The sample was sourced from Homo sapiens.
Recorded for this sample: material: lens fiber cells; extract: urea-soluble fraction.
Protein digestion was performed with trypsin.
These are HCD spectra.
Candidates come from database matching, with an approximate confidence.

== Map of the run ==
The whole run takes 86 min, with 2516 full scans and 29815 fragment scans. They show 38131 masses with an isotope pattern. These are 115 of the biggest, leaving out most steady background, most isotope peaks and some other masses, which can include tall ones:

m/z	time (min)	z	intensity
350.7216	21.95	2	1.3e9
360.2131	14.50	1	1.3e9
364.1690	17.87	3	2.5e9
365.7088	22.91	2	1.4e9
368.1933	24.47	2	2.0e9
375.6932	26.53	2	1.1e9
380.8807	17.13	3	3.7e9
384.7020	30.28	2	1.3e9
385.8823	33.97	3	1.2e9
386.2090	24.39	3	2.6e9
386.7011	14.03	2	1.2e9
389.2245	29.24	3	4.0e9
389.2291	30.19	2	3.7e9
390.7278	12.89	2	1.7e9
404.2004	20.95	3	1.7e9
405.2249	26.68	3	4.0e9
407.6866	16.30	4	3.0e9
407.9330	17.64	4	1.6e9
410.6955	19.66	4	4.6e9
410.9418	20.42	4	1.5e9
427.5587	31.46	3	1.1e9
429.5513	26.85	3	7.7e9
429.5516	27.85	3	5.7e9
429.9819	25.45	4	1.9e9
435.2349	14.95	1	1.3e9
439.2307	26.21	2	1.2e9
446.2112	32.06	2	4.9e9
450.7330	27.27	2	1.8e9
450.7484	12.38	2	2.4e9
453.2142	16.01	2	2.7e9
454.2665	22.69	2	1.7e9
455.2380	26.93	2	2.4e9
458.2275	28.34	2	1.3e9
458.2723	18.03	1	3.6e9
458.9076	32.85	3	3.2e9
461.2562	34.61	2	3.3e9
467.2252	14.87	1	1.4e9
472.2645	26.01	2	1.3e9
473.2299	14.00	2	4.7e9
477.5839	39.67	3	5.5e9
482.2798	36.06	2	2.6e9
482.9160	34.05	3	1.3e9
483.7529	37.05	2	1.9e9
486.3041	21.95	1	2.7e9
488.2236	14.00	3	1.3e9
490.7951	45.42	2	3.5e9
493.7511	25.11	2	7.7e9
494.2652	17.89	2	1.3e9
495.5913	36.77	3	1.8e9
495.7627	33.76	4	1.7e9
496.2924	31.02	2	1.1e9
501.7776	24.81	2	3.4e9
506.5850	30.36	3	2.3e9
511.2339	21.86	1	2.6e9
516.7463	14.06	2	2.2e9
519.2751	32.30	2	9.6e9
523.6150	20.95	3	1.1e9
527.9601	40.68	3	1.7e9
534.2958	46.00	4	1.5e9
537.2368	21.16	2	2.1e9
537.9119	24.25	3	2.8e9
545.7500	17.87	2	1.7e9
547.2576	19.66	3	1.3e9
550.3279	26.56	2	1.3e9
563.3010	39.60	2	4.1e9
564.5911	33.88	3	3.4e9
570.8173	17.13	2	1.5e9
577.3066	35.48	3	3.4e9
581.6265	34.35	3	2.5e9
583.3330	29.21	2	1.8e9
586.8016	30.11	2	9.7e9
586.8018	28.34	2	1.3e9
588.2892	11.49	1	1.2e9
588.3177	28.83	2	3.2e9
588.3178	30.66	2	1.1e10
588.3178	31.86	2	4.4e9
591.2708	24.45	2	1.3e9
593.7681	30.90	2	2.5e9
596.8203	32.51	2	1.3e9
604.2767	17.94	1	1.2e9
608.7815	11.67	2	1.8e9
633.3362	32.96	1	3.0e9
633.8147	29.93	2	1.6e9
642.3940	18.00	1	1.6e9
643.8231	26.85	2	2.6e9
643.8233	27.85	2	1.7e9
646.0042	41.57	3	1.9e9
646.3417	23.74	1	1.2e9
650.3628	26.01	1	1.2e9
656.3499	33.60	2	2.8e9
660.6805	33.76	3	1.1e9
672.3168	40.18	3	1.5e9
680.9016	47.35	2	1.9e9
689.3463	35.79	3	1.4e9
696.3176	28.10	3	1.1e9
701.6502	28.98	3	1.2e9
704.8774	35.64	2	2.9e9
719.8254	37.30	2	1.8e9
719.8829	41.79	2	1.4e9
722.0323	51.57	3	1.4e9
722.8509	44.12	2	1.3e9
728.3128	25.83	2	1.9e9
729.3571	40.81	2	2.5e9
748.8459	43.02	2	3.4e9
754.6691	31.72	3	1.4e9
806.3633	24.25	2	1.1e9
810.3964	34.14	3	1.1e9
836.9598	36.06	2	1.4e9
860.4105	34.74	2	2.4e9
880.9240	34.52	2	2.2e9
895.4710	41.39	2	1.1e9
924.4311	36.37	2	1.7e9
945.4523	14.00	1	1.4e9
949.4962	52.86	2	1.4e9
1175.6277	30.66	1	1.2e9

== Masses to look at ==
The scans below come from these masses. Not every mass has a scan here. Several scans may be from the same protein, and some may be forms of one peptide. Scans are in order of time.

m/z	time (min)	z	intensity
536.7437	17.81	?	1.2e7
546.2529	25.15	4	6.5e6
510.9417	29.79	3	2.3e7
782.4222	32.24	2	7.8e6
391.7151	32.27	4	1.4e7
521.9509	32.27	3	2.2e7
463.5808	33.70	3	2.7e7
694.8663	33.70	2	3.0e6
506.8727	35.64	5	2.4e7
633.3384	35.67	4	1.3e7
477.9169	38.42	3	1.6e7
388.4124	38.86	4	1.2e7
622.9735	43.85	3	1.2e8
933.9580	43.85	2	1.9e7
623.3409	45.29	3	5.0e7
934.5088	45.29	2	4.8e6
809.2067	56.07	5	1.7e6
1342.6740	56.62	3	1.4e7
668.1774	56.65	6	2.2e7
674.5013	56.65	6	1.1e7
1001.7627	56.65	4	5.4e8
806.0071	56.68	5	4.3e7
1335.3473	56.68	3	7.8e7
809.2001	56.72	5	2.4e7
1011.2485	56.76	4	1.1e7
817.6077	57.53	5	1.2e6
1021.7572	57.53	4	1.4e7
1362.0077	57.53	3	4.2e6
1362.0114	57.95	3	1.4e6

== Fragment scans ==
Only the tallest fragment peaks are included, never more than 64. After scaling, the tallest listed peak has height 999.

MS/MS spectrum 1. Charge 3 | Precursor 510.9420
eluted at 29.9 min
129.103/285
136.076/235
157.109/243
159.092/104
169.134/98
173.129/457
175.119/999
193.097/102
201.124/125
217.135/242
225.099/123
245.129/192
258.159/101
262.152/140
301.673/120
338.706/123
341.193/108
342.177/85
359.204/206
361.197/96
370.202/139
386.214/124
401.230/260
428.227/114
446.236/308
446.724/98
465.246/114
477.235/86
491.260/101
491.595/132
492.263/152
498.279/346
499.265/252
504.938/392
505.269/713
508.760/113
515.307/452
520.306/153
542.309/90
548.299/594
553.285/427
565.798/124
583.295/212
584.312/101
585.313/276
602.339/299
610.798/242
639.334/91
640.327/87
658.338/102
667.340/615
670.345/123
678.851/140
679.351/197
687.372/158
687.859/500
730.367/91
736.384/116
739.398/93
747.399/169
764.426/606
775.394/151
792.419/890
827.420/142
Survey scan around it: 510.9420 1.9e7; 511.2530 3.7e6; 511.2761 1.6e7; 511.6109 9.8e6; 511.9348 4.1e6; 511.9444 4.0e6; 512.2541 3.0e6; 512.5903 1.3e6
Peptide matches: unassigned

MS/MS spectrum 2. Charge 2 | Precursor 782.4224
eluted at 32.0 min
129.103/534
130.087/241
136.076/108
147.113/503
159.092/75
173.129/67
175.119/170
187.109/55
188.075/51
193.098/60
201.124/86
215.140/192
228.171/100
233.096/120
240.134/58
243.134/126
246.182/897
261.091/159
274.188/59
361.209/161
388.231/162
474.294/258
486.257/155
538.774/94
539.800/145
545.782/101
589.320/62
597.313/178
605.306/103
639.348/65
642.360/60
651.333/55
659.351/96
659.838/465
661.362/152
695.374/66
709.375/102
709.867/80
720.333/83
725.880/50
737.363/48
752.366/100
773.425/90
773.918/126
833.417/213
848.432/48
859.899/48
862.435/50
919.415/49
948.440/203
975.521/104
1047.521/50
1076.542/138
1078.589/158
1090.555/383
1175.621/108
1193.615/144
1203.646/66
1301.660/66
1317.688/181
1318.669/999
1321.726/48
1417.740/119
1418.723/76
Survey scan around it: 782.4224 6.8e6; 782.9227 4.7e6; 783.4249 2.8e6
Peptide matches:
#1 LEKDRFSVN[Deamidated]LDVK (prob. 99%)
Source protein: Alpha-crystallin B chain (CRYAB, P02511)
Peak assignments: {"1318.669": "b11+", "246.182": "y2+", "129.103": "y1-H2O+", "147.113": "y1+", "659.838": "b11++", "1090.555": "b9+", "474.294": "y4+", "130.087": "y1-NH3+", "215.140": "a2+", "597.313": "y10++", "361.209": "y3+", "1078.589": "y9+", "486.257": "b4+", "661.362": "y11++", "539.800": "y9++", "1193.615": "y10+", "773.918": "precursor-NH3++", "243.134": "b2+", "1417.740": "b12+", "975.521": "b8+", "709.375": "b12++", "545.782": "b9++", "228.171": "y2-H2O+", "773.425": "precursor-H2O++", "1203.646": "b10+", "589.320": "y5+", "642.360": "b5+", "187.109": "int. SV", "725.880": "y12++", "1321.726": "y11+"}

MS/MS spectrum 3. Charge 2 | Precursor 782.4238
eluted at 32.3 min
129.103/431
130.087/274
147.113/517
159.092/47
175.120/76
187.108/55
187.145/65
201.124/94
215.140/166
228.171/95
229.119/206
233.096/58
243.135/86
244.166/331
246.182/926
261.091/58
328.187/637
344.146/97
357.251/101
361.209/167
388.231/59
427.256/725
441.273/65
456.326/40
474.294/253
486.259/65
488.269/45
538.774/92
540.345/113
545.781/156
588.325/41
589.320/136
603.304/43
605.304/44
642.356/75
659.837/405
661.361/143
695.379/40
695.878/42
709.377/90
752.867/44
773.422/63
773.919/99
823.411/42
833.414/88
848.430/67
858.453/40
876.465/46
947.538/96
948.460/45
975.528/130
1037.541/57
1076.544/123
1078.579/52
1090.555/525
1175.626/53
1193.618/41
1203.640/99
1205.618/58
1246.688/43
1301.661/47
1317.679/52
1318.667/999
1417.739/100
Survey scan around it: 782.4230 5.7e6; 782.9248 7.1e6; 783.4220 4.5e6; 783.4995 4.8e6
The same precursor as scan 2 and at about the same time. Recurring here: scan 2's b12++, y1+, y2+, y3+, y4+, y5+, y10+ and y11++.
Peptide matches:
#1 LEKDRFSVN[Deamidated]LDVK (prob. 99%)
Source protein: Alpha-crystallin B chain (CRYAB, P02511)
Peak assignments: {"1318.667": "b11+", "246.182": "y2+", "328.187": "int. VN[Deamidated]L", "1090.555": "b9+", "147.113": "y1+", "129.103": "y1-H2O+", "659.837": "b11++", "130.087": "y1-NH3+", "474.294": "y4+", "229.119": "int. N[Deamidated]L", "361.209": "y3+", "215.140": "a2+", "545.781": "b9++", "661.361": "y11++", "589.320": "y5+", "975.528": "b8+", "1417.739": "b12+", "773.919": "precursor-NH3++", "1203.640": "b10+", "344.146": "int. N[Deamidated]LD", "947.538": "a8+", "228.171": "y2-H2O+", "201.124": "int. N[Deamidated]L-CO", "709.377": "b12++", "243.135": "b2+", "642.356": "b5+", "486.259": "b4+", "773.422": "precursor-H2O++", "187.108": "int. SV", "876.465": "b7+", "488.269": "b8++", "1193.618": "y10+", "858.453": "b7-H2O+"}

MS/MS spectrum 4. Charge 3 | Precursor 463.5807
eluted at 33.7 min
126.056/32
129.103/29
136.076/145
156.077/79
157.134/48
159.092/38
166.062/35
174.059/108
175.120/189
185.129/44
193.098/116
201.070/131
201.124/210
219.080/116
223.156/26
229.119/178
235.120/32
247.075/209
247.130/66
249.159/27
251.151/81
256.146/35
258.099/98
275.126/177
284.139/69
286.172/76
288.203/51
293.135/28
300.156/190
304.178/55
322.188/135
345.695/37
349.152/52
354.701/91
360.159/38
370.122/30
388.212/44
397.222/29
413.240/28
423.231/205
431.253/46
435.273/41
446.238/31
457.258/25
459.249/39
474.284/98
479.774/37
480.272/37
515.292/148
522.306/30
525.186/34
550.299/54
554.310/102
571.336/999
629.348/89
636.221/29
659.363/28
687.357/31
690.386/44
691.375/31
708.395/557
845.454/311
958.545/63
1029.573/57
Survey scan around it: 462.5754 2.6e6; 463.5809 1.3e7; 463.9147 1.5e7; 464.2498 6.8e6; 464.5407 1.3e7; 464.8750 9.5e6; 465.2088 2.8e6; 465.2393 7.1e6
Peptide matches:
#1 MDIAIHHPWIR (prob. 99%)
Source protein: Alpha-crystallin B chain (CRYAB, P02511)
Peak assignments: {"571.336": "y4+", "708.395": "y5+", "845.454": "y6+", "201.124": "int. DI-CO", "247.075": "b2+", "423.231": "y6++", "300.156": "int. DIA", "175.120": "y1+", "229.119": "int. DI", "275.126": "int. HH", "515.292": "y8++", "322.188": "int. AIH", "219.080": "a2+", "554.310": "y4-NH3+", "474.284": "y3+", "354.701": "y5++", "629.348": "y10++", "251.151": "int. IH", "286.172": "y4++", "284.139": "int. PW", "247.130": "int. HH-CO", "958.545": "y7+", "1029.573": "y8+", "288.203": "y2+", "157.134": "int. IA-CO", "185.129": "int. IA", "388.212": "int. IHH", "435.273": "int. IAIH", "459.249": "int. AIHH", "159.092": "imm. W", "360.159": "b3+", "479.774": "y7++", "480.272": "y7++ M+1", "256.146": "int. PW-CO", "235.120": "int. HP", "691.375": "y5-NH3+", "397.222": "int. PWI", "413.240": "int. DIAI", "223.156": "int. IH-CO", "457.258": "y3-NH3+"}

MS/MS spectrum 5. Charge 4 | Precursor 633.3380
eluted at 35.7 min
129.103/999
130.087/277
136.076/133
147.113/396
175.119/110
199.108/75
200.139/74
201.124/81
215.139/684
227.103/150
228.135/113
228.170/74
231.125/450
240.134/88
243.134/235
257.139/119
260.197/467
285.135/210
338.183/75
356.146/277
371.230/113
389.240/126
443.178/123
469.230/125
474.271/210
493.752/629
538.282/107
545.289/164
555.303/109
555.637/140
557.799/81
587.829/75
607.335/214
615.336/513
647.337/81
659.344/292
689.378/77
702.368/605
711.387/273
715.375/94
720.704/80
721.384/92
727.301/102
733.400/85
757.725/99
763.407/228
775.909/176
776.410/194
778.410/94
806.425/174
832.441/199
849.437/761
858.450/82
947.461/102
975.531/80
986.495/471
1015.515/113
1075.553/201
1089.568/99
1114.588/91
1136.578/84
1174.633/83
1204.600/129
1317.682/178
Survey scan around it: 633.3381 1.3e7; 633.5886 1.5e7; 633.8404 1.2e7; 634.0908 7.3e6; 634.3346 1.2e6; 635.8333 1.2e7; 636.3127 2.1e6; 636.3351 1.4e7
Against scan 3, the neutral mass is about 966.49 Da heavier. Recurring here: scan 3's b2+, b8+ and y1+.
Peptide matches:
#1 LEKDRFSVNLDVKHFSPEELK (prob. 99%)
Source protein: Alpha-crystallin B chain (CRYAB, P02511)
Peak assignments: {"129.103": "y1-H2O+", "849.437": "y7+", "215.139": "a2+", "493.752": "y8++", "702.368": "y6+", "615.336": "y5+", "986.495": "y8+", "260.197": "y2+", "147.113": "y1+", "659.344": "b11++", "130.087": "y1-NH3+", "356.146": "int. PEE", "243.134": "b2+", "763.407": "y19+++", "607.335": "y10++", "285.135": "int. HF", "1317.682": "b11+", "806.425": "y20+++", "545.289": "b9++", "227.103": "int. PE", "389.240": "y3+", "469.230": "b4-NH3+", "443.178": "int. SPEE", "257.139": "int. HF-CO", "228.135": "int. NL", "371.230": "b3+", "1089.568": "b9+", "757.725": "b19+++", "778.410": "y13++", "721.384": "y12++", "1114.588": "y9+", "858.450": "b7-H2O+", "557.799": "y9++", "975.531": "b8+", "720.704": "y18+++", "199.108": "int. PE-CO", "228.170": "int. VK", "200.139": "int. NL-CO"}

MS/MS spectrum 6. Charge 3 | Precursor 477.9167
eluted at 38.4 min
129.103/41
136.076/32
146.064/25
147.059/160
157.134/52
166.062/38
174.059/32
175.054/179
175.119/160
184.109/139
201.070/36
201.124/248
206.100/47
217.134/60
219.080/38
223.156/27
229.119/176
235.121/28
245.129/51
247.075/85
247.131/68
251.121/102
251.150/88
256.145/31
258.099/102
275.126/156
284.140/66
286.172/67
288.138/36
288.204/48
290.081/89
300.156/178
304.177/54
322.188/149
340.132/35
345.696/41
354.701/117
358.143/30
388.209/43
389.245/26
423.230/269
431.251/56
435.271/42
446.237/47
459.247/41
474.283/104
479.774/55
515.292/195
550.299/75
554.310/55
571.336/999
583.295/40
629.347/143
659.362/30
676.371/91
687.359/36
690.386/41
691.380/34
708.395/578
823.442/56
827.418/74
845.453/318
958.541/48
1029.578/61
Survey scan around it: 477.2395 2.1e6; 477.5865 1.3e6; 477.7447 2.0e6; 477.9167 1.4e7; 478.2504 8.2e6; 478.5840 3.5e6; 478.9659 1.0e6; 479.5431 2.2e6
Relative to scan 4, this peptide measures about 43.01 Da heavier. Recurring here: that scan's y5++, y6+, y6++, y7+, y7++, y8+, y8++ and y10++. Shifted by that mass: that scan's b2+ to 290.081.
Peptide matches:
#1 [Carbamyl]-MDIAIHHPWIR (prob. 90%)
Source protein: Alpha-crystallin B chain (CRYAB, P02511)
Peak assignments: {"571.336": "y4+", "708.395": "y5+", "845.453": "y6+", "423.230": "y6++", "201.124": "int. DI-CO", "515.292": "y8++", "175.054": "b1+", "300.156": "int. DIA", "229.119": "int. DI", "147.059": "a1+", "175.119": "y1+", "275.126": "int. HH", "322.188": "int. AIH", "629.347": "y10++", "354.701": "y5++", "474.283": "y3+", "290.081": "b2+", "251.150": "int. IH", "247.131": "int. HH-CO", "286.172": "y4++", "284.140": "int. PW", "1029.578": "y8+", "479.774": "y7++", "554.310": "y4-NH3+", "958.541": "y7+", "288.204": "y2+", "388.209": "int. IHH", "435.271": "int. IAIH", "459.247": "int. AIHH", "256.145": "int. PW-CO", "235.121": "int. HP", "223.156": "int. IH-CO"}

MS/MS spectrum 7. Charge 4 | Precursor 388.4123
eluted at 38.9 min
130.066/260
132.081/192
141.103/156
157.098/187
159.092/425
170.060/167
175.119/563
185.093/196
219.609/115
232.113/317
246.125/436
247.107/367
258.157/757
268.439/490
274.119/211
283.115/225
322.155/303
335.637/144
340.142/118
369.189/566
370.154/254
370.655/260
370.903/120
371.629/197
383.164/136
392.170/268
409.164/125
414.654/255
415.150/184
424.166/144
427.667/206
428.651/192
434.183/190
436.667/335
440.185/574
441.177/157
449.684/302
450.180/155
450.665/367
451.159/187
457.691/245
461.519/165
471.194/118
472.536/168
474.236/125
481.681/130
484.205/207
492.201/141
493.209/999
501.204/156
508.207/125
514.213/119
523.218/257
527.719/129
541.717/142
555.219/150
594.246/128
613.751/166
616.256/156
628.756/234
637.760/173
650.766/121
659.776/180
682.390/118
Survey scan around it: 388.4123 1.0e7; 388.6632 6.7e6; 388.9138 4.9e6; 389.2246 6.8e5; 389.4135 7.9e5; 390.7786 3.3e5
Peptide matches: unknown

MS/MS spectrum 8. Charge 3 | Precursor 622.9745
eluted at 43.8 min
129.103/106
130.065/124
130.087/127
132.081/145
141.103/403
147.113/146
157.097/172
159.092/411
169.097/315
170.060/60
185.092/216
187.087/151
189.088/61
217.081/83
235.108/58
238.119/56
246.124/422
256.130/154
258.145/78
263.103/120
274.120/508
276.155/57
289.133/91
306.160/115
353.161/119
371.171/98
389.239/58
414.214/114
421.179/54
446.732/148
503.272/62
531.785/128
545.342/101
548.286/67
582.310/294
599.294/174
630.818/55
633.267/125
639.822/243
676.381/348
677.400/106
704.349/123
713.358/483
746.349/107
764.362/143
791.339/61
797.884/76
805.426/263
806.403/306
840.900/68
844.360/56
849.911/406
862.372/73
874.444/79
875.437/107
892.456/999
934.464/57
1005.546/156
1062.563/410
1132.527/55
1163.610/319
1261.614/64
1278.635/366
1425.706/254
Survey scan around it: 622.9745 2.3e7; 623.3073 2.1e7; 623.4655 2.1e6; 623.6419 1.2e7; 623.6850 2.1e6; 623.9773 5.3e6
Peptide matches:
#1 APSWFDTGLSEMRLEK (prob. 99%)
Source protein: Alpha-crystallin B chain (CRYAB, P02511)
Peak assignments: {"892.456": "y7+", "274.120": "int. SW", "713.358": "y12++", "246.124": "int. SW-CO", "159.092": "imm. W", "1062.563": "y9+", "849.911": "y14++", "141.103": "a2+", "1278.635": "y11+", "676.381": "y5+", "1163.610": "y10+", "169.097": "b2+", "806.403": "y13++", "582.310": "y10++", "805.426": "y6+", "1425.706": "y12+", "639.822": "y11++", "185.092": "int. PS", "599.294": "y15+++", "157.097": "int. PS-CO", "1005.546": "y8+", "256.130": "b3+", "446.732": "y7++", "147.113": "y1+", "531.785": "y9++", "130.087": "y1-NH3+", "633.267": "int. PSWFD", "704.349": "y12-H2O++", "263.103": "int. FD", "353.161": "int. PSW-H2O", "875.437": "y7-NH3+", "129.103": "y1-H2O+", "545.342": "y4+", "371.171": "int. PSW", "217.081": "int. DT", "874.444": "y7-H2O+", "258.145": "y2-H2O+", "797.884": "y13-NH3++", "862.372": "b8+", "840.900": "y14-H2O++", "1261.614": "y11-NH3+", "503.272": "y8++", "189.088": "int. DT-CO", "235.108": "int. FD-CO", "389.239": "y3+", "276.155": "y2+", "844.360": "b8-H2O+", "238.119": "b3-H2O+", "630.818": "y11-H2O++"}

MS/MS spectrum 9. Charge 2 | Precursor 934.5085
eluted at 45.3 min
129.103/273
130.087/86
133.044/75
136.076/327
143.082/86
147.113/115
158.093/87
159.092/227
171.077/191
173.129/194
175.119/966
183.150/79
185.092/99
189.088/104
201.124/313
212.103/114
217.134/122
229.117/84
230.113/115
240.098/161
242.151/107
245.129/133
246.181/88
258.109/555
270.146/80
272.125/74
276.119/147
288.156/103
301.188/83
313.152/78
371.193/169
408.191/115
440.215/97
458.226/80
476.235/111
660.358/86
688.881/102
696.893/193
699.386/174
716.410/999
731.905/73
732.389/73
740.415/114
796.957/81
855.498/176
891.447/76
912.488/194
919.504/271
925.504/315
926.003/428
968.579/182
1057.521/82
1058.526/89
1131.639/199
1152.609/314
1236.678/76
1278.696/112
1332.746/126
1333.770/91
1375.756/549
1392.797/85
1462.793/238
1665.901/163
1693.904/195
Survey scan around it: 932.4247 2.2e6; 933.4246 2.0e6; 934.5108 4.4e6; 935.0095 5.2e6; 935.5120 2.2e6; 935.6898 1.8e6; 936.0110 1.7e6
Peptide matches:
#1 STSLSPFYLRPPSFLR (prob. 90%)
Source protein: Alpha-crystallin B chain (CRYAB, P02511)
Peak assignments: {"716.410": "y6+", "175.119": "y1+", "258.109": "b3-H2O+", "1375.756": "y11-NH3+", "926.003": "precursor-NH3++", "136.076": "imm. Y", "925.504": "precursor-H2O++", "1152.609": "b10+", "201.124": "int. SL", "1462.793": "y12-NH3+", "1131.639": "y9-NH3+", "1693.904": "b15+", "173.129": "int. SL-CO", "696.893": "y11++", "171.077": "b2-H2O+", "968.579": "y8-NH3+", "855.498": "y7-NH3+", "699.386": "y6-NH3+", "371.193": "b4-H2O+", "1665.901": "a15+", "276.119": "b3+", "245.129": "int. PF", "217.134": "int. PF-CO", "408.191": "int. PFY", "740.415": "y12++", "1278.696": "y10-NH3+", "476.235": "b5+", "189.088": "b2+", "288.156": "int. SLS", "185.092": "int. SP", "158.093": "y1-NH3+", "1392.797": "y11+", "796.957": "y13++", "458.226": "b5-H2O+", "270.146": "int. SLS-H2O", "731.905": "y12-NH3++"}

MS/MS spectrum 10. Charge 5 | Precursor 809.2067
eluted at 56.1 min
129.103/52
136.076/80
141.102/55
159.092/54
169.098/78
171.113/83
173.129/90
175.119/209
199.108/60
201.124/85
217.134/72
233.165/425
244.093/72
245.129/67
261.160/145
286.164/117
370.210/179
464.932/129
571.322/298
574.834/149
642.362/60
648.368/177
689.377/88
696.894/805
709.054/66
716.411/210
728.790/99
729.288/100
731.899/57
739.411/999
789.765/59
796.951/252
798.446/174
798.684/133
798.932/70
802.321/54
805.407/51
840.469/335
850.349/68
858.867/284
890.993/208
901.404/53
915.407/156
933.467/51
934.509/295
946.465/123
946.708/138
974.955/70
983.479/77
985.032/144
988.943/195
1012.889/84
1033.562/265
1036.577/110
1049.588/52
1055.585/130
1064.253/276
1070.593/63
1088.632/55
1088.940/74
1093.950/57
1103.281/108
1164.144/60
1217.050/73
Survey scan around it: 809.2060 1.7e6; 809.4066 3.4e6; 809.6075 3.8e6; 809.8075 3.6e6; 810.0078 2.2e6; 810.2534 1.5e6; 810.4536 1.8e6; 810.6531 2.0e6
Peptide matches:
#1 LFDQFFGEHLLESDLFPTSTSLSPFYLRPPSFLR with a potassium ion in place of a proton (+37.956 Da) (unlocalised) (prob. 40%)
#2 another sequence or form (prob. 60%)
Source protein: Alpha-crystallin B chain (CRYAB, P02511), if the peptide is right
Peak assignments: {"696.894": "y11++", "233.165": "a2+", "840.469": "y14++", "934.509": "y16++", "858.867": "b14++", "1033.562": "y18++", "796.951": "y13++", "716.411": "y6+", "175.119": "y1+", "890.993": "y15++", "988.943": "b16++", "648.368": "y10++", "915.407": "b15++", "574.834": "y9++", "261.160": "b2+", "985.032": "y17++", "464.932": "y11+++", "173.129": "int. SL-CO", "689.377": "y18+++", "201.124": "int. SL", "171.113": "int. PT-CO", "136.076": "imm. Y", "1217.050": "b21-NH3++", "217.134": "int. FP-CO", "244.093": "int. DQ", "245.129": "int. FP", "199.108": "int. PT", "731.899": "y12-NH3++"}

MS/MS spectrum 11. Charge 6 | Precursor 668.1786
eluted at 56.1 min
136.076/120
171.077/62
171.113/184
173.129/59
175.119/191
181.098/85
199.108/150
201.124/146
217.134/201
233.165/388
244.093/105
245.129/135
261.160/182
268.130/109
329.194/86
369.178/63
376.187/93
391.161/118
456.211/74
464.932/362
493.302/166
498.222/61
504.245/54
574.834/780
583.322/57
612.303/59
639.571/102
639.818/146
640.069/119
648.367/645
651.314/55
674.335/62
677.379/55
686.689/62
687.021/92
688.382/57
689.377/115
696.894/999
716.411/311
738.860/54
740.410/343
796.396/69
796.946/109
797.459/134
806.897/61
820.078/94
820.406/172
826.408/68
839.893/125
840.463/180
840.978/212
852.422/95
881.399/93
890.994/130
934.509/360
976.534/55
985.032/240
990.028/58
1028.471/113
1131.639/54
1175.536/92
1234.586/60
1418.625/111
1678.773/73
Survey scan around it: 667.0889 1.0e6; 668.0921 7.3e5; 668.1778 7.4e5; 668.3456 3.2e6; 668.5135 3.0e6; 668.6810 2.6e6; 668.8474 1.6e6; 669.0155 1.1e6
Relative to scan 9, this peptide measures about 2136.03 Da heavier. Recurring here: that scan's y1+, y6+, y11++, y12++ and y13++.
Peptide matches:
#1 LFDQFFGEHLLESDLFPTSTSLSPFYLRPPSFLR (prob. 99%)
Source protein: Alpha-crystallin B chain (CRYAB, P02511)
Peak assignments: {"696.894": "y11++", "574.834": "y9++", "648.367": "y10++", "233.165": "a2+", "464.932": "y11+++", "934.509": "y16++", "740.410": "y12++", "716.411": "y6+", "985.032": "y17++", "217.134": "int. FP-CO", "175.119": "y1+", "171.113": "int. PT-CO", "261.160": "b2+", "840.463": "y14++", "493.302": "y8++", "199.108": "int. PT", "201.124": "int. SL", "245.129": "int. FP", "890.994": "y15++", "839.893": "b14++", "136.076": "imm. Y", "391.161": "int. FDQ", "689.377": "y18+++", "796.946": "y13++", "244.093": "int. DQ", "376.187": "b3+", "181.098": "int. PT-H2O", "1678.773": "b14+", "674.335": "b11++", "1234.586": "b10+", "173.129": "int. SL-CO", "688.382": "y11-NH3++", "651.314": "b5+", "677.379": "int. PFYLR", "504.245": "b4+", "1131.639": "y9-NH3+", "738.860": "b12++"}

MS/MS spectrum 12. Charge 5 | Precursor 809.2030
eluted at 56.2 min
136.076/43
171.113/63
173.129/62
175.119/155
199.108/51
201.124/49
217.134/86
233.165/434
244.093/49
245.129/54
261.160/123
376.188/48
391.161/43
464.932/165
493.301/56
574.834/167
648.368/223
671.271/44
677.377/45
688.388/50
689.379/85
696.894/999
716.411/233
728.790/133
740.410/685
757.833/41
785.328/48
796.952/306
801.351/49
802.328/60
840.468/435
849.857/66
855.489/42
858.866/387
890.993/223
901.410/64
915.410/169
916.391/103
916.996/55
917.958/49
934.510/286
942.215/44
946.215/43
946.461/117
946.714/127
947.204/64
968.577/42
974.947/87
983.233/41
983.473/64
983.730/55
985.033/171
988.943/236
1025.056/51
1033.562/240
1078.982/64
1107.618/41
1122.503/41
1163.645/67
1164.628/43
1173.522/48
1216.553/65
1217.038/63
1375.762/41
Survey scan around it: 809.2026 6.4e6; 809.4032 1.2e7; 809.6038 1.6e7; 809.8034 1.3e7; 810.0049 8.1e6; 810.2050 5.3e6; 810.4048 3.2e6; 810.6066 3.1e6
Compared with scan 11, the neutral mass is about 37.95 Da heavier. Recurring here: scan 11's y11+++, y12++, y13++, y14++, y15++, y16++, y17++ and y18+++. Moved by the same mass, divided by the ion's charge: that scan's b12++ to 757.833, b14++ to 858.866.
Peptide matches:
#1 LFDQFFGEHLLESDLFPTSTSLSPFYLRPPSFLR plus a potassium ion in place of a proton (+37.956 Da), site not determined (prob. 90%)
Source protein: Alpha-crystallin B chain (CRYAB, P02511)
Peak assignments: {"696.894": "y11++", "740.410": "y12++", "840.468": "y14++", "233.165": "a2+", "858.866": "b14++", "796.952": "y13++", "934.510": "y16++", "1033.562": "y18++", "988.943": "b16++", "716.411": "y6+", "648.368": "y10++", "890.993": "y15++", "985.033": "y17++", "915.410": "b15++", "574.834": "y9++", "464.932": "y11+++", "175.119": "y1+", "261.160": "b2+", "217.134": "int. FP-CO", "689.379": "y18+++", "1163.645": "y20++", "1216.553": "b21-H2O++", "1078.982": "b18-H2O++", "1217.038": "b21-NH3++", "171.113": "int. PT-CO", "173.129": "int. SL-CO", "493.301": "y8++", "245.129": "int. FP", "199.108": "int. PT", "688.388": "y11-NH3++", "244.093": "int. DQ", "801.351": "b13++", "201.124": "int. SL", "376.188": "b3+", "1173.522": "b20-NH3++", "677.377": "int. PFYLR", "136.076": "imm. Y", "391.161": "int. FDQ", "855.489": "y7-NH3+", "968.577": "y8-NH3+", "757.833": "b12++", "1122.503": "b19-H2O++", "1375.762": "y11-NH3+"}

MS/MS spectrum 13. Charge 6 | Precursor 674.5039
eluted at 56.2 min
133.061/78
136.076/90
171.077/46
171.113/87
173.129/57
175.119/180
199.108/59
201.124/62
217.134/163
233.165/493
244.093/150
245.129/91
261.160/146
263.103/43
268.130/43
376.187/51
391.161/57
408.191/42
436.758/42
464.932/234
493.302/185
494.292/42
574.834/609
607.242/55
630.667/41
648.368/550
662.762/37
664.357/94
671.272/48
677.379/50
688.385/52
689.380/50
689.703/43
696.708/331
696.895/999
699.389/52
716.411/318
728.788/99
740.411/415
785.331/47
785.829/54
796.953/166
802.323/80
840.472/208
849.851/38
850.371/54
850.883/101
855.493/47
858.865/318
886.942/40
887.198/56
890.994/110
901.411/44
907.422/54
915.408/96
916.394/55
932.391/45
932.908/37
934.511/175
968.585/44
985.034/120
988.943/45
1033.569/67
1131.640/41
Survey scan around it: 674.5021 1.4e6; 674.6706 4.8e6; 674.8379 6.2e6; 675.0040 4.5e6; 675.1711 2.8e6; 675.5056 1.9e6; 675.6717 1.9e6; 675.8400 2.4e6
The same neutral mass as scan 12, at another charge and at about the same time. A modification may sit on another residue here, which would move the fragments between the two sites. Shared peaks include that scan's y12++, y13++, y14++, y15++, y16++, y17++, y18++ and y18+++.
Peptide matches:
#1 LFDQFFGEHLLESDLFPTSTSLSPFYLRPPSFLR and a potassium ion in place of a proton (+37.956 Da), position not fixed by the fragments (prob. 90%)
Source protein: Alpha-crystallin B chain (CRYAB, P02511)
Peak assignments: {"696.895": "y11++", "574.834": "y9++", "648.368": "y10++", "233.165": "a2+", "740.411": "y12++", "858.865": "b14++", "716.411": "y6+", "464.932": "y11+++", "840.472": "y14++", "493.302": "y8++", "175.119": "y1+", "934.511": "y16++", "796.953": "y13++", "217.134": "int. FP-CO", "244.093": "int. DQ", "261.160": "b2+", "985.034": "y17++", "890.994": "y15++", "915.408": "b15++", "245.129": "int. FP", "136.076": "imm. Y", "171.113": "int. PT-CO", "1033.569": "y18++", "201.124": "int. SL", "199.108": "int. PT", "391.161": "int. FDQ", "173.129": "int. SL-CO", "699.389": "y6-NH3+", "688.385": "y11-NH3++", "376.187": "b3+", "677.379": "int. PFYLR", "689.380": "y18+++", "855.493": "y7-NH3+", "988.943": "b16++", "263.103": "int. FD", "436.758": "y7++", "408.191": "int. PFY", "1131.640": "y9-NH3+"}

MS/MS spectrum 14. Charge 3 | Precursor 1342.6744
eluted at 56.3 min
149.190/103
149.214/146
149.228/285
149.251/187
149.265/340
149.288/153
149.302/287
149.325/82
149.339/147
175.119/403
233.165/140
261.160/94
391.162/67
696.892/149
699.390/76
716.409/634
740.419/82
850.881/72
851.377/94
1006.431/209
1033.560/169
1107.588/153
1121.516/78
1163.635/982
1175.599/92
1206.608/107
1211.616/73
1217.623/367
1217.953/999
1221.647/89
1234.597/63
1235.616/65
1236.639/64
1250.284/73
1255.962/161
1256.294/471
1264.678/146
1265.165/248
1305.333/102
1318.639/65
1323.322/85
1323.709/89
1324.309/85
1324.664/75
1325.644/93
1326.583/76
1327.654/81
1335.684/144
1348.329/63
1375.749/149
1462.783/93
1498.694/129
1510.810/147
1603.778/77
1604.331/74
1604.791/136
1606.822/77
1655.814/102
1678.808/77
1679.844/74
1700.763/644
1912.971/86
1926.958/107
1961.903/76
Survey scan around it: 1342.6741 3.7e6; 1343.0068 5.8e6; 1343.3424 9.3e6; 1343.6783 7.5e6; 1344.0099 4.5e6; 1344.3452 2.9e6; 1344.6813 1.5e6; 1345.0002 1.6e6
Peptide matches:
#1 LFDQFFGEHLLESDLFPTSTSLSPFYLRPPSFLR and a sodium ion in place of a proton (+21.982 Da), position not fixed by the fragments (prob. 40%)
#2 another sequence or form (prob. 60%)
Source protein: Alpha-crystallin B chain (CRYAB, P02511), if the peptide is right
Peak assignments: {"1217.953": "y31+++ M+1", "1163.635": "y20++", "1700.763": "b14+", "716.409": "y6+", "1256.294": "y32+++ M+1", "175.119": "y1+", "1217.623": "y31+++", "1033.560": "y18++", "1255.962": "y32+++", "1375.749": "y11-NH3+", "696.892": "y11++", "1264.678": "y22++", "233.165": "a2+", "1498.694": "b12+", "1655.814": "b28++", "261.160": "b2+", "851.377": "b14++ M+1", "1462.783": "y12-NH3+", "740.419": "y12++", "1121.516": "b9+", "699.390": "y6-NH3+", "1679.844": "y29-NH3++", "850.881": "b14++", "391.162": "int. FDQ", "1234.597": "b10+"}

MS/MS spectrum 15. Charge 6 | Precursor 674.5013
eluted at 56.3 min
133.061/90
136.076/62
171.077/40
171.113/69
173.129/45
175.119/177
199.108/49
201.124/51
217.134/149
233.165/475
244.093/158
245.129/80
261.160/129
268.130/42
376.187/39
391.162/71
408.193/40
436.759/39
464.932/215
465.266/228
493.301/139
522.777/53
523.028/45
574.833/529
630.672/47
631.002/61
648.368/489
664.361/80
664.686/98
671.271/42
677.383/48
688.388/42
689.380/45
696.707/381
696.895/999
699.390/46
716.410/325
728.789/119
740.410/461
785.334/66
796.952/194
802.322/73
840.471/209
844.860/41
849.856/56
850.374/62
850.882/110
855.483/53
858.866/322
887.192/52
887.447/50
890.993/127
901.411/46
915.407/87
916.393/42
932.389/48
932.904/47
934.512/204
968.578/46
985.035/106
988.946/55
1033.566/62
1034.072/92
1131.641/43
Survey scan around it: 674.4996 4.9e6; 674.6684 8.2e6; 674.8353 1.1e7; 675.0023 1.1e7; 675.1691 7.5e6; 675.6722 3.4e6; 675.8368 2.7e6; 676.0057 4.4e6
Relative to scan 11, this peptide measures about 37.94 Da heavier. The peaks in common include scan 11's y11+++, y12++, y13++, y14++, y15++, y16++, y17++ and y18+++. Moved by the same mass, divided by the ion's charge: that scan's b14++ to 858.866.
Peptide matches:
#1 LFDQFFGEHLLESDLFPTSTSLSPFYLRPPSFLR with a calcium ion in place of two protons (+37.947 Da); the site is not settled (prob. 90%)
Source protein: Alpha-crystallin B chain (CRYAB, P02511)
Peak assignments: {"696.895": "y11++", "574.833": "y9++", "648.368": "y10++", "233.165": "a2+", "740.410": "y12++", "716.410": "y6+", "858.866": "b14++", "465.266": "y11+++ M+1", "464.932": "y11+++", "840.471": "y14++", "934.512": "y16++", "796.952": "y13++", "175.119": "y1+", "244.093": "int. DQ", "217.134": "int. FP-CO", "493.301": "y8++", "261.160": "b2+", "890.993": "y15++", "985.035": "y17++", "1034.072": "y18++ M+1", "915.407": "b15++", "245.129": "int. FP", "391.162": "int. FDQ", "171.113": "int. PT-CO", "136.076": "imm. Y", "1033.566": "y18++", "849.856": "b14-H2O++", "988.946": "b16++", "855.483": "y7-NH3+", "201.124": "int. SL", "199.108": "int. PT", "699.390": "y6-NH3+", "968.578": "y8-NH3+", "173.129": "int. SL-CO", "689.380": "y18+++", "1131.641": "y9-NH3+", "688.388": "y11-NH3++", "408.193": "int. PFY", "436.759": "y7++", "376.187": "b3+"}

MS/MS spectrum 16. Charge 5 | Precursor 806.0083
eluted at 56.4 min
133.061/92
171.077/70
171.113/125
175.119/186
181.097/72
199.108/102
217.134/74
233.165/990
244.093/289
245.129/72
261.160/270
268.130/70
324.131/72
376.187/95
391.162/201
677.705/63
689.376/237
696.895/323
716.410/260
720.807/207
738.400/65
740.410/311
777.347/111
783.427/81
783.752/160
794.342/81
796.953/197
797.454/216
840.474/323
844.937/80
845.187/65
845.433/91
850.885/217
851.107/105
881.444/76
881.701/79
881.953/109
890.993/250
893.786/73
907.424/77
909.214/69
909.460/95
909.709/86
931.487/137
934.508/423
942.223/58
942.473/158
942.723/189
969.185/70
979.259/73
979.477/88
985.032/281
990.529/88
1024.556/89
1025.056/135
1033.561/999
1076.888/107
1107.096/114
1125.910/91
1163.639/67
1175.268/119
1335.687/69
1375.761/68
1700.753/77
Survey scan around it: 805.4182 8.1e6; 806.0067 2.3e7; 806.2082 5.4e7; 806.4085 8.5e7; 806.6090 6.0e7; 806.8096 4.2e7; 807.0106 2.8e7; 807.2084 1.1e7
Relative to scan 11, the neutral mass is about 21.98 Da heavier. The peaks in common include that scan's y11++, y12++, y13++, y14++, y15++, y16++, y17++ and y18+++. Shifted by that mass, divided by the ion's charge: that scan's b14+ to 1700.753, b14++ to 850.885.
Peptide matches:
#1 LFDQFFGEHLLESDLFPTSTSLSPFYLRPPSFLR with a sodium ion in place of a proton (+21.982 Da); the site is not settled (prob. 90%)
Source protein: Alpha-crystallin B chain (CRYAB, P02511)
Peak assignments: {"1033.561": "y18++", "233.165": "a2+", "934.508": "y16++", "696.895": "y11++", "840.474": "y14++", "740.410": "y12++", "244.093": "int. DQ", "985.032": "y17++", "261.160": "b2+", "716.410": "y6+", "890.993": "y15++", "689.376": "y18+++", "850.885": "b14++", "797.454": "y13++ M+1", "391.162": "int. FDQ", "796.953": "y13++", "175.119": "y1+", "931.487": "y24+++", "1025.056": "y18-NH3++", "171.113": "int. PT-CO", "1107.096": "y19++", "1076.888": "y28+++", "199.108": "int. PT", "376.187": "b3+", "1125.910": "y29+++", "1024.556": "y18-H2O++", "1700.753": "b14+", "907.424": "b15++", "217.134": "int. FP-CO", "893.786": "y23+++", "324.131": "int. GEH", "181.097": "int. PT-H2O", "245.129": "int. FP", "969.185": "y25+++", "1375.761": "y11-NH3+", "1163.639": "y20++", "738.400": "y19+++"}

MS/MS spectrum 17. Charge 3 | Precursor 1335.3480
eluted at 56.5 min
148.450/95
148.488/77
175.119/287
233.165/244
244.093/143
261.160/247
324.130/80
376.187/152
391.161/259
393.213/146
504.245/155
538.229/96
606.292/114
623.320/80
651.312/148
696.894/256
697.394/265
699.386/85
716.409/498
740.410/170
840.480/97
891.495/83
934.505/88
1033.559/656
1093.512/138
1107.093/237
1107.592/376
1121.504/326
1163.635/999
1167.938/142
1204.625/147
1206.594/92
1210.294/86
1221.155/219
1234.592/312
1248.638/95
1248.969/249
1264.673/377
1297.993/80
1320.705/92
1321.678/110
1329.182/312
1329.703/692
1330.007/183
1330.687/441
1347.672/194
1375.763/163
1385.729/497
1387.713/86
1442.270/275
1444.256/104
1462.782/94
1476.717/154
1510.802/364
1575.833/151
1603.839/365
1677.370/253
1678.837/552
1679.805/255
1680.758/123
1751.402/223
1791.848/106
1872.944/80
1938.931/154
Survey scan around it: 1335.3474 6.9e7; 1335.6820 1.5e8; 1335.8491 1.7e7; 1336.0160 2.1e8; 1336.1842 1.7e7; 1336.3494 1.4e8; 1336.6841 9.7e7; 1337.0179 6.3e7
The same neutral mass as scan 11, at another charge and at about the same time. Shared peaks include that scan's b4+, b5+, b10+, y1+, y6+, y11++, y12++ and y16++.
Peptide matches:
#1 LFDQFFGEHLLESDLFPTSTSLSPFYLRPPSFLR (prob. 99%)
Source protein: Alpha-crystallin B chain (CRYAB, P02511)
Peak assignments: {"1163.635": "y20++", "1033.559": "y18++", "716.409": "y6+", "1385.729": "y24++", "1264.673": "y22++", "1107.592": "y19++ M+1", "1603.839": "y28++", "1510.802": "y26++", "1121.504": "b9+", "1234.592": "b10+", "1329.182": "y23++", "175.119": "y1+", "1442.270": "y25++", "697.394": "y11++ M+1", "391.161": "int. FDQ", "696.894": "y11++", "1677.370": "y29++", "1248.969": "y32+++ M+1", "261.160": "b2+", "233.165": "a2+", "1107.093": "y19++", "1221.155": "y21++", "1347.672": "b11+", "740.410": "y12++", "1375.763": "y11-NH3+", "504.245": "b4+", "1476.717": "b12+", "1938.931": "b16+", "376.187": "b3+", "651.312": "b5+", "244.093": "int. DQ", "1093.512": "a9+", "1791.848": "b15+", "538.229": "int. FDQF", "1248.638": "y32+++", "1462.782": "y12-NH3+", "1206.594": "a10+", "934.505": "y16++", "1210.294": "y31+++", "699.386": "y6-NH3+", "324.130": "int. GEH", "623.320": "a5+"}

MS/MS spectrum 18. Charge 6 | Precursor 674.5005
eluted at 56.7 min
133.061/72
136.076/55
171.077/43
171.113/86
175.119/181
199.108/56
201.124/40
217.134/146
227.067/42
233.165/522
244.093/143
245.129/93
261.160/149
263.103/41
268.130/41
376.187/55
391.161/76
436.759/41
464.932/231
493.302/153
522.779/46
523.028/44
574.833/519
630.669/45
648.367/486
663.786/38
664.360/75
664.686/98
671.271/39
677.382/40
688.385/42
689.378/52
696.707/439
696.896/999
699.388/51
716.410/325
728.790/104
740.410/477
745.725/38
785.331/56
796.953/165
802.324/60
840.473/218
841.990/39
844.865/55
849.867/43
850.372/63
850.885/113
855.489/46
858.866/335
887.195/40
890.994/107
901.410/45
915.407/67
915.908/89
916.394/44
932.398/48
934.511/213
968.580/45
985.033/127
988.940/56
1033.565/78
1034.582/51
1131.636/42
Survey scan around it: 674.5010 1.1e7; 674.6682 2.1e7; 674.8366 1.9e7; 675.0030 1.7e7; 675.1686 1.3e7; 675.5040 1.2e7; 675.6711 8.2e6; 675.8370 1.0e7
The same precursor as scan 15 and at about the same time. Recurring here: scan 15's y12++, y13++, y14++, y15++, y16++, y17++, y18++ and y18+++.
Peptide matches:
#1 LFDQFFGEHLLESDLFPTSTSLSPFYLRPPSFLR with a calcium ion in place of two protons (+37.947 Da); the site is not settled (prob. 90%)
Source protein: Alpha-crystallin B chain (CRYAB, P02511)
Peak assignments: {"696.896": "y11++", "233.165": "a2+", "574.833": "y9++", "648.367": "y10++", "740.410": "y12++", "858.866": "b14++", "716.410": "y6+", "464.932": "y11+++", "840.473": "y14++", "934.511": "y16++", "175.119": "y1+", "796.953": "y13++", "493.302": "y8++", "261.160": "b2+", "217.134": "int. FP-CO", "244.093": "int. DQ", "985.033": "y17++", "890.994": "y15++", "245.129": "int. FP", "915.908": "b15++ M+1", "171.113": "int. PT-CO", "1033.565": "y18++", "391.161": "int. FDQ", "915.407": "b15++", "850.372": "b14-H2O++ M+1", "988.940": "b16++", "199.108": "int. PT", "376.187": "b3+", "136.076": "imm. Y", "689.378": "y18+++", "699.388": "y6-NH3+", "855.489": "y7-NH3+", "849.867": "b14-H2O++", "1131.636": "y9-NH3+", "688.385": "y11-NH3++", "263.103": "int. FD", "436.759": "y7++", "201.124": "int. SL", "677.382": "int. PFYLR"}

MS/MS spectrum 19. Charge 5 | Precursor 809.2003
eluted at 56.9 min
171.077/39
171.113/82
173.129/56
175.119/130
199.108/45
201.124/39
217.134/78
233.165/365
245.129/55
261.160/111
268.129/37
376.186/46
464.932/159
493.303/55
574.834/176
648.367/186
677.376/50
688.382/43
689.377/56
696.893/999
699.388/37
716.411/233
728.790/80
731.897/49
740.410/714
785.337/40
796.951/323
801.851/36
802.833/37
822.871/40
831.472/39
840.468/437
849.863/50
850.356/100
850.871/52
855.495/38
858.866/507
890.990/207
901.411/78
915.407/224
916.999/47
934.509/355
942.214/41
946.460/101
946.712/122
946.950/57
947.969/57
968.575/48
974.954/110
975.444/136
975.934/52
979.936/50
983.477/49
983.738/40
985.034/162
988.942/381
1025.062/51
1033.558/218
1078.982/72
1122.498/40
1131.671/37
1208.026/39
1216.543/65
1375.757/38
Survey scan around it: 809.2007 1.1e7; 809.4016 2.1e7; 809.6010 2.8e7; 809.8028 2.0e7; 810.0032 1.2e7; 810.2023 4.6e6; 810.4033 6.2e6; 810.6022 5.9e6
Same neutral mass as scan 15, in a different charge state. Recurring here: that scan's y12++, y13++, y14++, y15++, y16++, y17++, y18++ and y18+++.
Peptide matches:
#1 LFDQFFGEHLLESDLFPTSTSLSPFYLRPPSFLR and a calcium ion in place of two protons (+37.947 Da), position not fixed by the fragments (prob. 90%)
Source protein: Alpha-crystallin B chain (CRYAB, P02511)
Peak assignments: {"696.893": "y11++", "740.410": "y12++", "858.866": "b14++", "840.468": "y14++", "988.942": "b16++", "233.165": "a2+", "934.509": "y16++", "796.951": "y13++", "716.411": "y6+", "915.407": "b15++", "1033.558": "y18++", "890.990": "y15++", "648.367": "y10++", "574.834": "y9++", "985.034": "y17++", "464.932": "y11+++", "175.119": "y1+", "261.160": "b2+", "850.356": "b14-NH3++", "171.113": "int. PT-CO", "217.134": "int. FP-CO", "1078.982": "b18-H2O++", "1216.543": "b21-H2O++", "689.377": "y18+++", "173.129": "int. SL-CO", "245.129": "int. FP", "493.303": "y8++", "849.863": "b14-H2O++", "979.936": "b16-H2O++", "677.376": "int. PFYLR", "731.897": "y12-NH3++", "968.575": "y8-NH3+", "376.186": "b3+", "199.108": "int. PT", "688.382": "y11-NH3++", "1122.498": "b19-H2O++", "201.124": "int. SL", "1375.757": "y11-NH3+", "699.388": "y6-NH3+"}

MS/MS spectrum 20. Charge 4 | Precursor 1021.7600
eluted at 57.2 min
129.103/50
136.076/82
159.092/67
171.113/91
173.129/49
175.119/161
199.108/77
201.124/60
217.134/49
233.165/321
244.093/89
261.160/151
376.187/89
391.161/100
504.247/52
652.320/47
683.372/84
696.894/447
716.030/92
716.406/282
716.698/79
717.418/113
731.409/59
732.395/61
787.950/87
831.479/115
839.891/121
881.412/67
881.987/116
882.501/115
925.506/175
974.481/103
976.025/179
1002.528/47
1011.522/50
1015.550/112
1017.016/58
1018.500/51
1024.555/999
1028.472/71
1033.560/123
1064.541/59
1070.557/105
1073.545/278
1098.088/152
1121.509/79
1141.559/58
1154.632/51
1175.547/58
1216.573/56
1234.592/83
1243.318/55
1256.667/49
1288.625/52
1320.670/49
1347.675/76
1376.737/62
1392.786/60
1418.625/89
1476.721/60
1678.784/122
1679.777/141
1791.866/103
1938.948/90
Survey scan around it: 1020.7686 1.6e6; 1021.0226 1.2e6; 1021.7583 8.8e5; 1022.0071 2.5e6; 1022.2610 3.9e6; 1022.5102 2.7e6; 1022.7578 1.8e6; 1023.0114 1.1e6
Relative to scan 11, this peptide measures about 79.98 Da heavier. The peaks in common include scan 11's b3+, b4+, b10+, b14+, b14++, y1+, y6+ and y11++. Moved by the same mass, divided by the ion's charge: scan 11's y18+++ to 716.030.
Peptide matches:
#1 LFDQFFGEHLLESDLFPTSTSLS[Phospho]PFYLRPPSFLR (prob. 98%)
Source protein: Alpha-crystallin B chain (CRYAB, P02511)
Peak assignments: {"1024.555": "y18-H3PO4++", "696.894": "y11++", "233.165": "a2+", "716.406": "y6+", "1073.545": "y18++", "976.025": "y17-H3PO4++", "925.506": "y16-H3PO4++", "175.119": "y1+", "1098.088": "y19-H3PO4++", "261.160": "b2+", "1679.777": "b14+ M+1", "1678.784": "b14+", "839.891": "b14++", "881.987": "y15-H3PO4++", "1791.866": "b15+", "391.161": "int. FDQ", "716.030": "y18+++", "171.113": "int. PT-CO", "1938.948": "b16+", "244.093": "int. DQ", "376.187": "b3+", "787.950": "y13-H3PO4++", "1234.592": "b10+", "136.076": "imm. Y", "1121.509": "b9+", "199.108": "int. PT", "1347.675": "b11+", "1376.737": "y24-H3PO4++", "1476.721": "b12+", "1392.786": "y11+", "201.124": "int. SL", "731.409": "y12-H3PO4++", "1064.541": "y18-H2O++", "1216.573": "b10-H2O+", "504.247": "b4+", "1018.500": "b17++", "1154.632": "y20-H3PO4++", "173.129": "int. SL-CO"}

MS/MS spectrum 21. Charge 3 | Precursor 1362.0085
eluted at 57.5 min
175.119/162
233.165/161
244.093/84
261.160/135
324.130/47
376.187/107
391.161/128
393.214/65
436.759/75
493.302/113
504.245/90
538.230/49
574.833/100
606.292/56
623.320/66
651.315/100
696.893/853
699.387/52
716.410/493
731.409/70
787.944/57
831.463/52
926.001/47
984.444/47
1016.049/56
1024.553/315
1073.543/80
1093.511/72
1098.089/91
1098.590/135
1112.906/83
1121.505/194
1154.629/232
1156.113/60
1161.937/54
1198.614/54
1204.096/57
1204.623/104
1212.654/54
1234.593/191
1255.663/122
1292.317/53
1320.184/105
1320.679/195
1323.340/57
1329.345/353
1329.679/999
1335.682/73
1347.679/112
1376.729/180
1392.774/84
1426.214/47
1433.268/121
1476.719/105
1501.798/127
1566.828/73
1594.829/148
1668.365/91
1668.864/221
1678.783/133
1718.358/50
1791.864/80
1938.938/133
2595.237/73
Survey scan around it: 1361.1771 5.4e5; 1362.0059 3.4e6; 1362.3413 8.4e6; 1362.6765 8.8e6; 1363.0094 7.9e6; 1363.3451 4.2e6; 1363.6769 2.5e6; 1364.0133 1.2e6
The same neutral mass as scan 20, at another charge and at about the same time. The peaks in common include that scan's b14+, b15+, b16+, y1+, y6+, y11+, y11++ and y18++.
Peptide matches:
#1 LFDQFFGEHLLESDLFPTSTSLS[Phospho]PFYLRPPSFLR (prob. 98%)
Source protein: Alpha-crystallin B chain (CRYAB, P02511)
Peak assignments: {"1329.679": "precursor-H3PO4+++ M+1", "696.893": "y11++", "716.410": "y6+", "1329.345": "precursor-H3PO4+++", "1024.553": "y18-H3PO4++", "1154.629": "y20-H3PO4++", "1668.864": "y29-H3PO4++ M+1", "1320.679": "y23-H3PO4++ M+1", "1121.505": "b9+", "1234.593": "b10+", "1376.729": "y24-H3PO4++", "175.119": "y1+", "233.165": "a2+", "1594.829": "y28-H3PO4++", "1098.590": "y19-H3PO4++ M+1", "261.160": "b2+", "1938.938": "b16+", "1678.783": "b14+", "391.161": "int. FDQ", "1501.798": "y26-H3PO4++", "1255.663": "y22-H3PO4++", "1433.268": "y25-H3PO4++", "493.302": "y8++", "1347.679": "b11+", "376.187": "b3+", "1320.184": "y23-H3PO4++", "1476.719": "b12+", "574.833": "y9++", "651.315": "b5+", "1098.089": "y19-H3PO4++", "1668.365": "y29-H3PO4++", "504.245": "b4+", "1392.774": "y11+", "244.093": "int. DQ", "1073.543": "y18++", "1791.864": "b15+", "436.759": "y7++", "1093.511": "a9+", "731.409": "y12-H3PO4++", "623.320": "a5+", "787.944": "y13-H3PO4++", "831.463": "y14-H3PO4++", "699.387": "y6-NH3+", "538.230": "int. FDQF", "984.444": "b8+", "324.130": "int. GEH"}

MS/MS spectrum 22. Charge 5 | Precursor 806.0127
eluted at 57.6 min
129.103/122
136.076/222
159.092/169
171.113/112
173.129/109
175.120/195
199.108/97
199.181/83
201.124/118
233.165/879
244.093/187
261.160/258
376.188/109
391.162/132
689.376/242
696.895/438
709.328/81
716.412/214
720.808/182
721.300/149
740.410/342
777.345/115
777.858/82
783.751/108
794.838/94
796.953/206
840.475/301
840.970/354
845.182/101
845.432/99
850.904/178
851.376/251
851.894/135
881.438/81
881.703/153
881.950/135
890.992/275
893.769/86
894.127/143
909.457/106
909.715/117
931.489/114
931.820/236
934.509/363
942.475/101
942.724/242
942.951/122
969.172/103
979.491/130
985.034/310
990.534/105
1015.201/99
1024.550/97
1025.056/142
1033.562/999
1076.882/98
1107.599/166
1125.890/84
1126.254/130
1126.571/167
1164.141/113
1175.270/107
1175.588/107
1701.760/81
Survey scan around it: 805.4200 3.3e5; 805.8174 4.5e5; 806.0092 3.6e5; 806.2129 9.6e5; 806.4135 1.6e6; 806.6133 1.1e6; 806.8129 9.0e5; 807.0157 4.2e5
Peptide matches: not identified

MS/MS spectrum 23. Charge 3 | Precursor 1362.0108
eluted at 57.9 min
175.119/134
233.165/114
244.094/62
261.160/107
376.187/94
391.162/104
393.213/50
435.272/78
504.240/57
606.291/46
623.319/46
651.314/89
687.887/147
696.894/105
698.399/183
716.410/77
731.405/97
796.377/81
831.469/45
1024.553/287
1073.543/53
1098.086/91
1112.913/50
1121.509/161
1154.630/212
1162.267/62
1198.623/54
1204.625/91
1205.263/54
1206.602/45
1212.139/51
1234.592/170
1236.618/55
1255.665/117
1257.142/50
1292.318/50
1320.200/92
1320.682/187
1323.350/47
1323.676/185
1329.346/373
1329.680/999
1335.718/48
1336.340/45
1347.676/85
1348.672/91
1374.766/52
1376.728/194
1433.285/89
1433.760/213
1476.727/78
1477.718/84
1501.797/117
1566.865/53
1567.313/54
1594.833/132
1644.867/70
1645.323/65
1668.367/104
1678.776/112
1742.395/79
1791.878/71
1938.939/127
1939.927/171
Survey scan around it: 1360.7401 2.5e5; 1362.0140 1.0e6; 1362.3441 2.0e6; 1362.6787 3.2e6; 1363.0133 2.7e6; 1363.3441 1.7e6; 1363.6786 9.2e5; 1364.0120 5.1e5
Same neutral mass as scan 20, at another charge. A modification may sit on another residue here, which would move the fragments between the two sites. Shared peaks include that scan's b10+, b11+, b12+, b14+, b15+, b16+, y1+ and y18++.
Peptide matches:
#1 LFDQFFGEHLLESDLFPTSTSLSPFYLRPPS[Phospho]FLR (prob. 80%)
#2 LFDQFFGEHLLESDLFPTSTSLS[Phospho]PFYLRPPSFLR (prob. 15%)
These differ only in where the modification sits.
Source protein: Alpha-crystallin B chain (CRYAB, P02511)
Peak assignments (first sequence): {"1329.680": "precursor-H3PO4+++ M+1", "1329.346": "precursor-H3PO4+++", "1024.553": "y18-H3PO4++", "1154.630": "y20-H3PO4++", "1376.728": "y24-H3PO4++", "698.399": "y6-H3PO4+", "1939.927": "b16+ M+1", "1234.592": "b10+", "1121.509": "b9+", "687.887": "y11-H3PO4++", "175.119": "y1+", "1594.833": "y28-H3PO4++", "1938.939": "b16+", "1501.797": "y26-H3PO4++", "1255.665": "y22-H3PO4++", "233.165": "a2+", "1678.776": "b14+", "261.160": "b2+", "391.162": "int. FDQ", "1668.367": "y29-H3PO4++", "731.405": "y12-H3PO4++", "376.187": "b3+", "1348.672": "b11+ M+1", "1098.086": "y19-H3PO4++", "651.314": "b5+", "1347.676": "b11+", "1477.718": "b12+ M+1", "796.377": "y6+", "1476.727": "b12+", "435.272": "y3+", "1791.878": "b15+", "244.094": "int. DQ", "1073.543": "y18++", "1374.766": "y11-H3PO4+", "1212.139": "y21-H3PO4++", "623.319": "a5+", "1206.602": "a10+", "831.469": "y14-H3PO4++"}

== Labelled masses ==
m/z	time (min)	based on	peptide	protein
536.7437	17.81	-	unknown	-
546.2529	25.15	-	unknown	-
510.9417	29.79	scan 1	unknown	-
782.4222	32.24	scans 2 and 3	LEKDRFSVN[Deamidated]LDVK	CRYAB
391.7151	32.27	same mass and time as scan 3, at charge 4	LEKDRFSVN[Deamidated]LDVK	CRYAB
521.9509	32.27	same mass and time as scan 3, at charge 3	LEKDRFSVN[Deamidated]LDVK	CRYAB
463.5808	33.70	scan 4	MDIAIHHPWIR	CRYAB
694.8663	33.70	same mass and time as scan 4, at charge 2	MDIAIHHPWIR	CRYAB
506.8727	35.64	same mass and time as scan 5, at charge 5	LEKDRFSVNLDVKHFSPEELK	CRYAB
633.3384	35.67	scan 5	LEKDRFSVNLDVKHFSPEELK	CRYAB
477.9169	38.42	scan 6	[Carbamyl]-MDIAIHHPWIR	CRYAB
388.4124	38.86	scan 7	unknown	-
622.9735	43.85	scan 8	APSWFDTGLSEMRLEK	CRYAB
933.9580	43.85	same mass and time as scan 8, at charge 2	APSWFDTGLSEMRLEK	CRYAB
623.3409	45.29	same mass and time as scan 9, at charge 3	STSLSPFYLRPPSFLR	CRYAB
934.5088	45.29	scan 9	STSLSPFYLRPPSFLR	CRYAB
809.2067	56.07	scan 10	LFDQFFGEHLLESDLFPTSTSLSPFYLRPPSFLR + a potassium ion in place of a proton (+37.956 Da) (site open) (only a guess)	CRYAB, if the peptide is right
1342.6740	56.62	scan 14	LFDQFFGEHLLESDLFPTSTSLSPFYLRPPSFLR, carrying a sodium ion in place of a proton (+21.982 Da) at an undetermined site (only a guess)	CRYAB, if the peptide is right
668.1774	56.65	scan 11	LFDQFFGEHLLESDLFPTSTSLSPFYLRPPSFLR	CRYAB
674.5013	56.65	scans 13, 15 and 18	LFDQFFGEHLLESDLFPTSTSLSPFYLRPPSFLR with a potassium ion in place of a proton (+37.956 Da); the site is not settled	CRYAB
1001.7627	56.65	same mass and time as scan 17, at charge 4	LFDQFFGEHLLESDLFPTSTSLSPFYLRPPSFLR	CRYAB
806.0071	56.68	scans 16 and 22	LFDQFFGEHLLESDLFPTSTSLSPFYLRPPSFLR and a sodium ion in place of a proton (+21.982 Da), position not fixed by the fragments	CRYAB
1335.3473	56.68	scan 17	LFDQFFGEHLLESDLFPTSTSLSPFYLRPPSFLR	CRYAB
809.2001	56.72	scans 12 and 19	LFDQFFGEHLLESDLFPTSTSLSPFYLRPPSFLR plus a potassium ion in place of a proton (+37.956 Da), site not determined	CRYAB
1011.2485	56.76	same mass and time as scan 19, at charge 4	LFDQFFGEHLLESDLFPTSTSLSPFYLRPPSFLR and a calcium ion in place of two protons (+37.947 Da), position not fixed by the fragments	CRYAB
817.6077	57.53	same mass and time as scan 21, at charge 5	LFDQFFGEHLLESDLFPTSTSLS[Phospho]PFYLRPPSFLR	CRYAB
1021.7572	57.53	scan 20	LFDQFFGEHLLESDLFPTSTSLS[Phospho]PFYLRPPSFLR	CRYAB
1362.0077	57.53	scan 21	LFDQFFGEHLLESDLFPTSTSLS[Phospho]PFYLRPPSFLR	CRYAB
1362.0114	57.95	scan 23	LFDQFFGEHLLESDLFPTSTSLSPFYLRPPS[Phospho]FLR (site uncertain)	CRYAB

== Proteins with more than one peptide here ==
- Scans 2, 3, 4, 5, 6, 8, 9, 11, 12, 13, 15, 16, 17, 18, 19, 20, 21 and 23: 6 peptides of Alpha-crystallin B chain (CRYAB, P02511). These scans cover residues 1-11 and 23-90 of its 175 residues. Scans 10 and 14 may belong here too.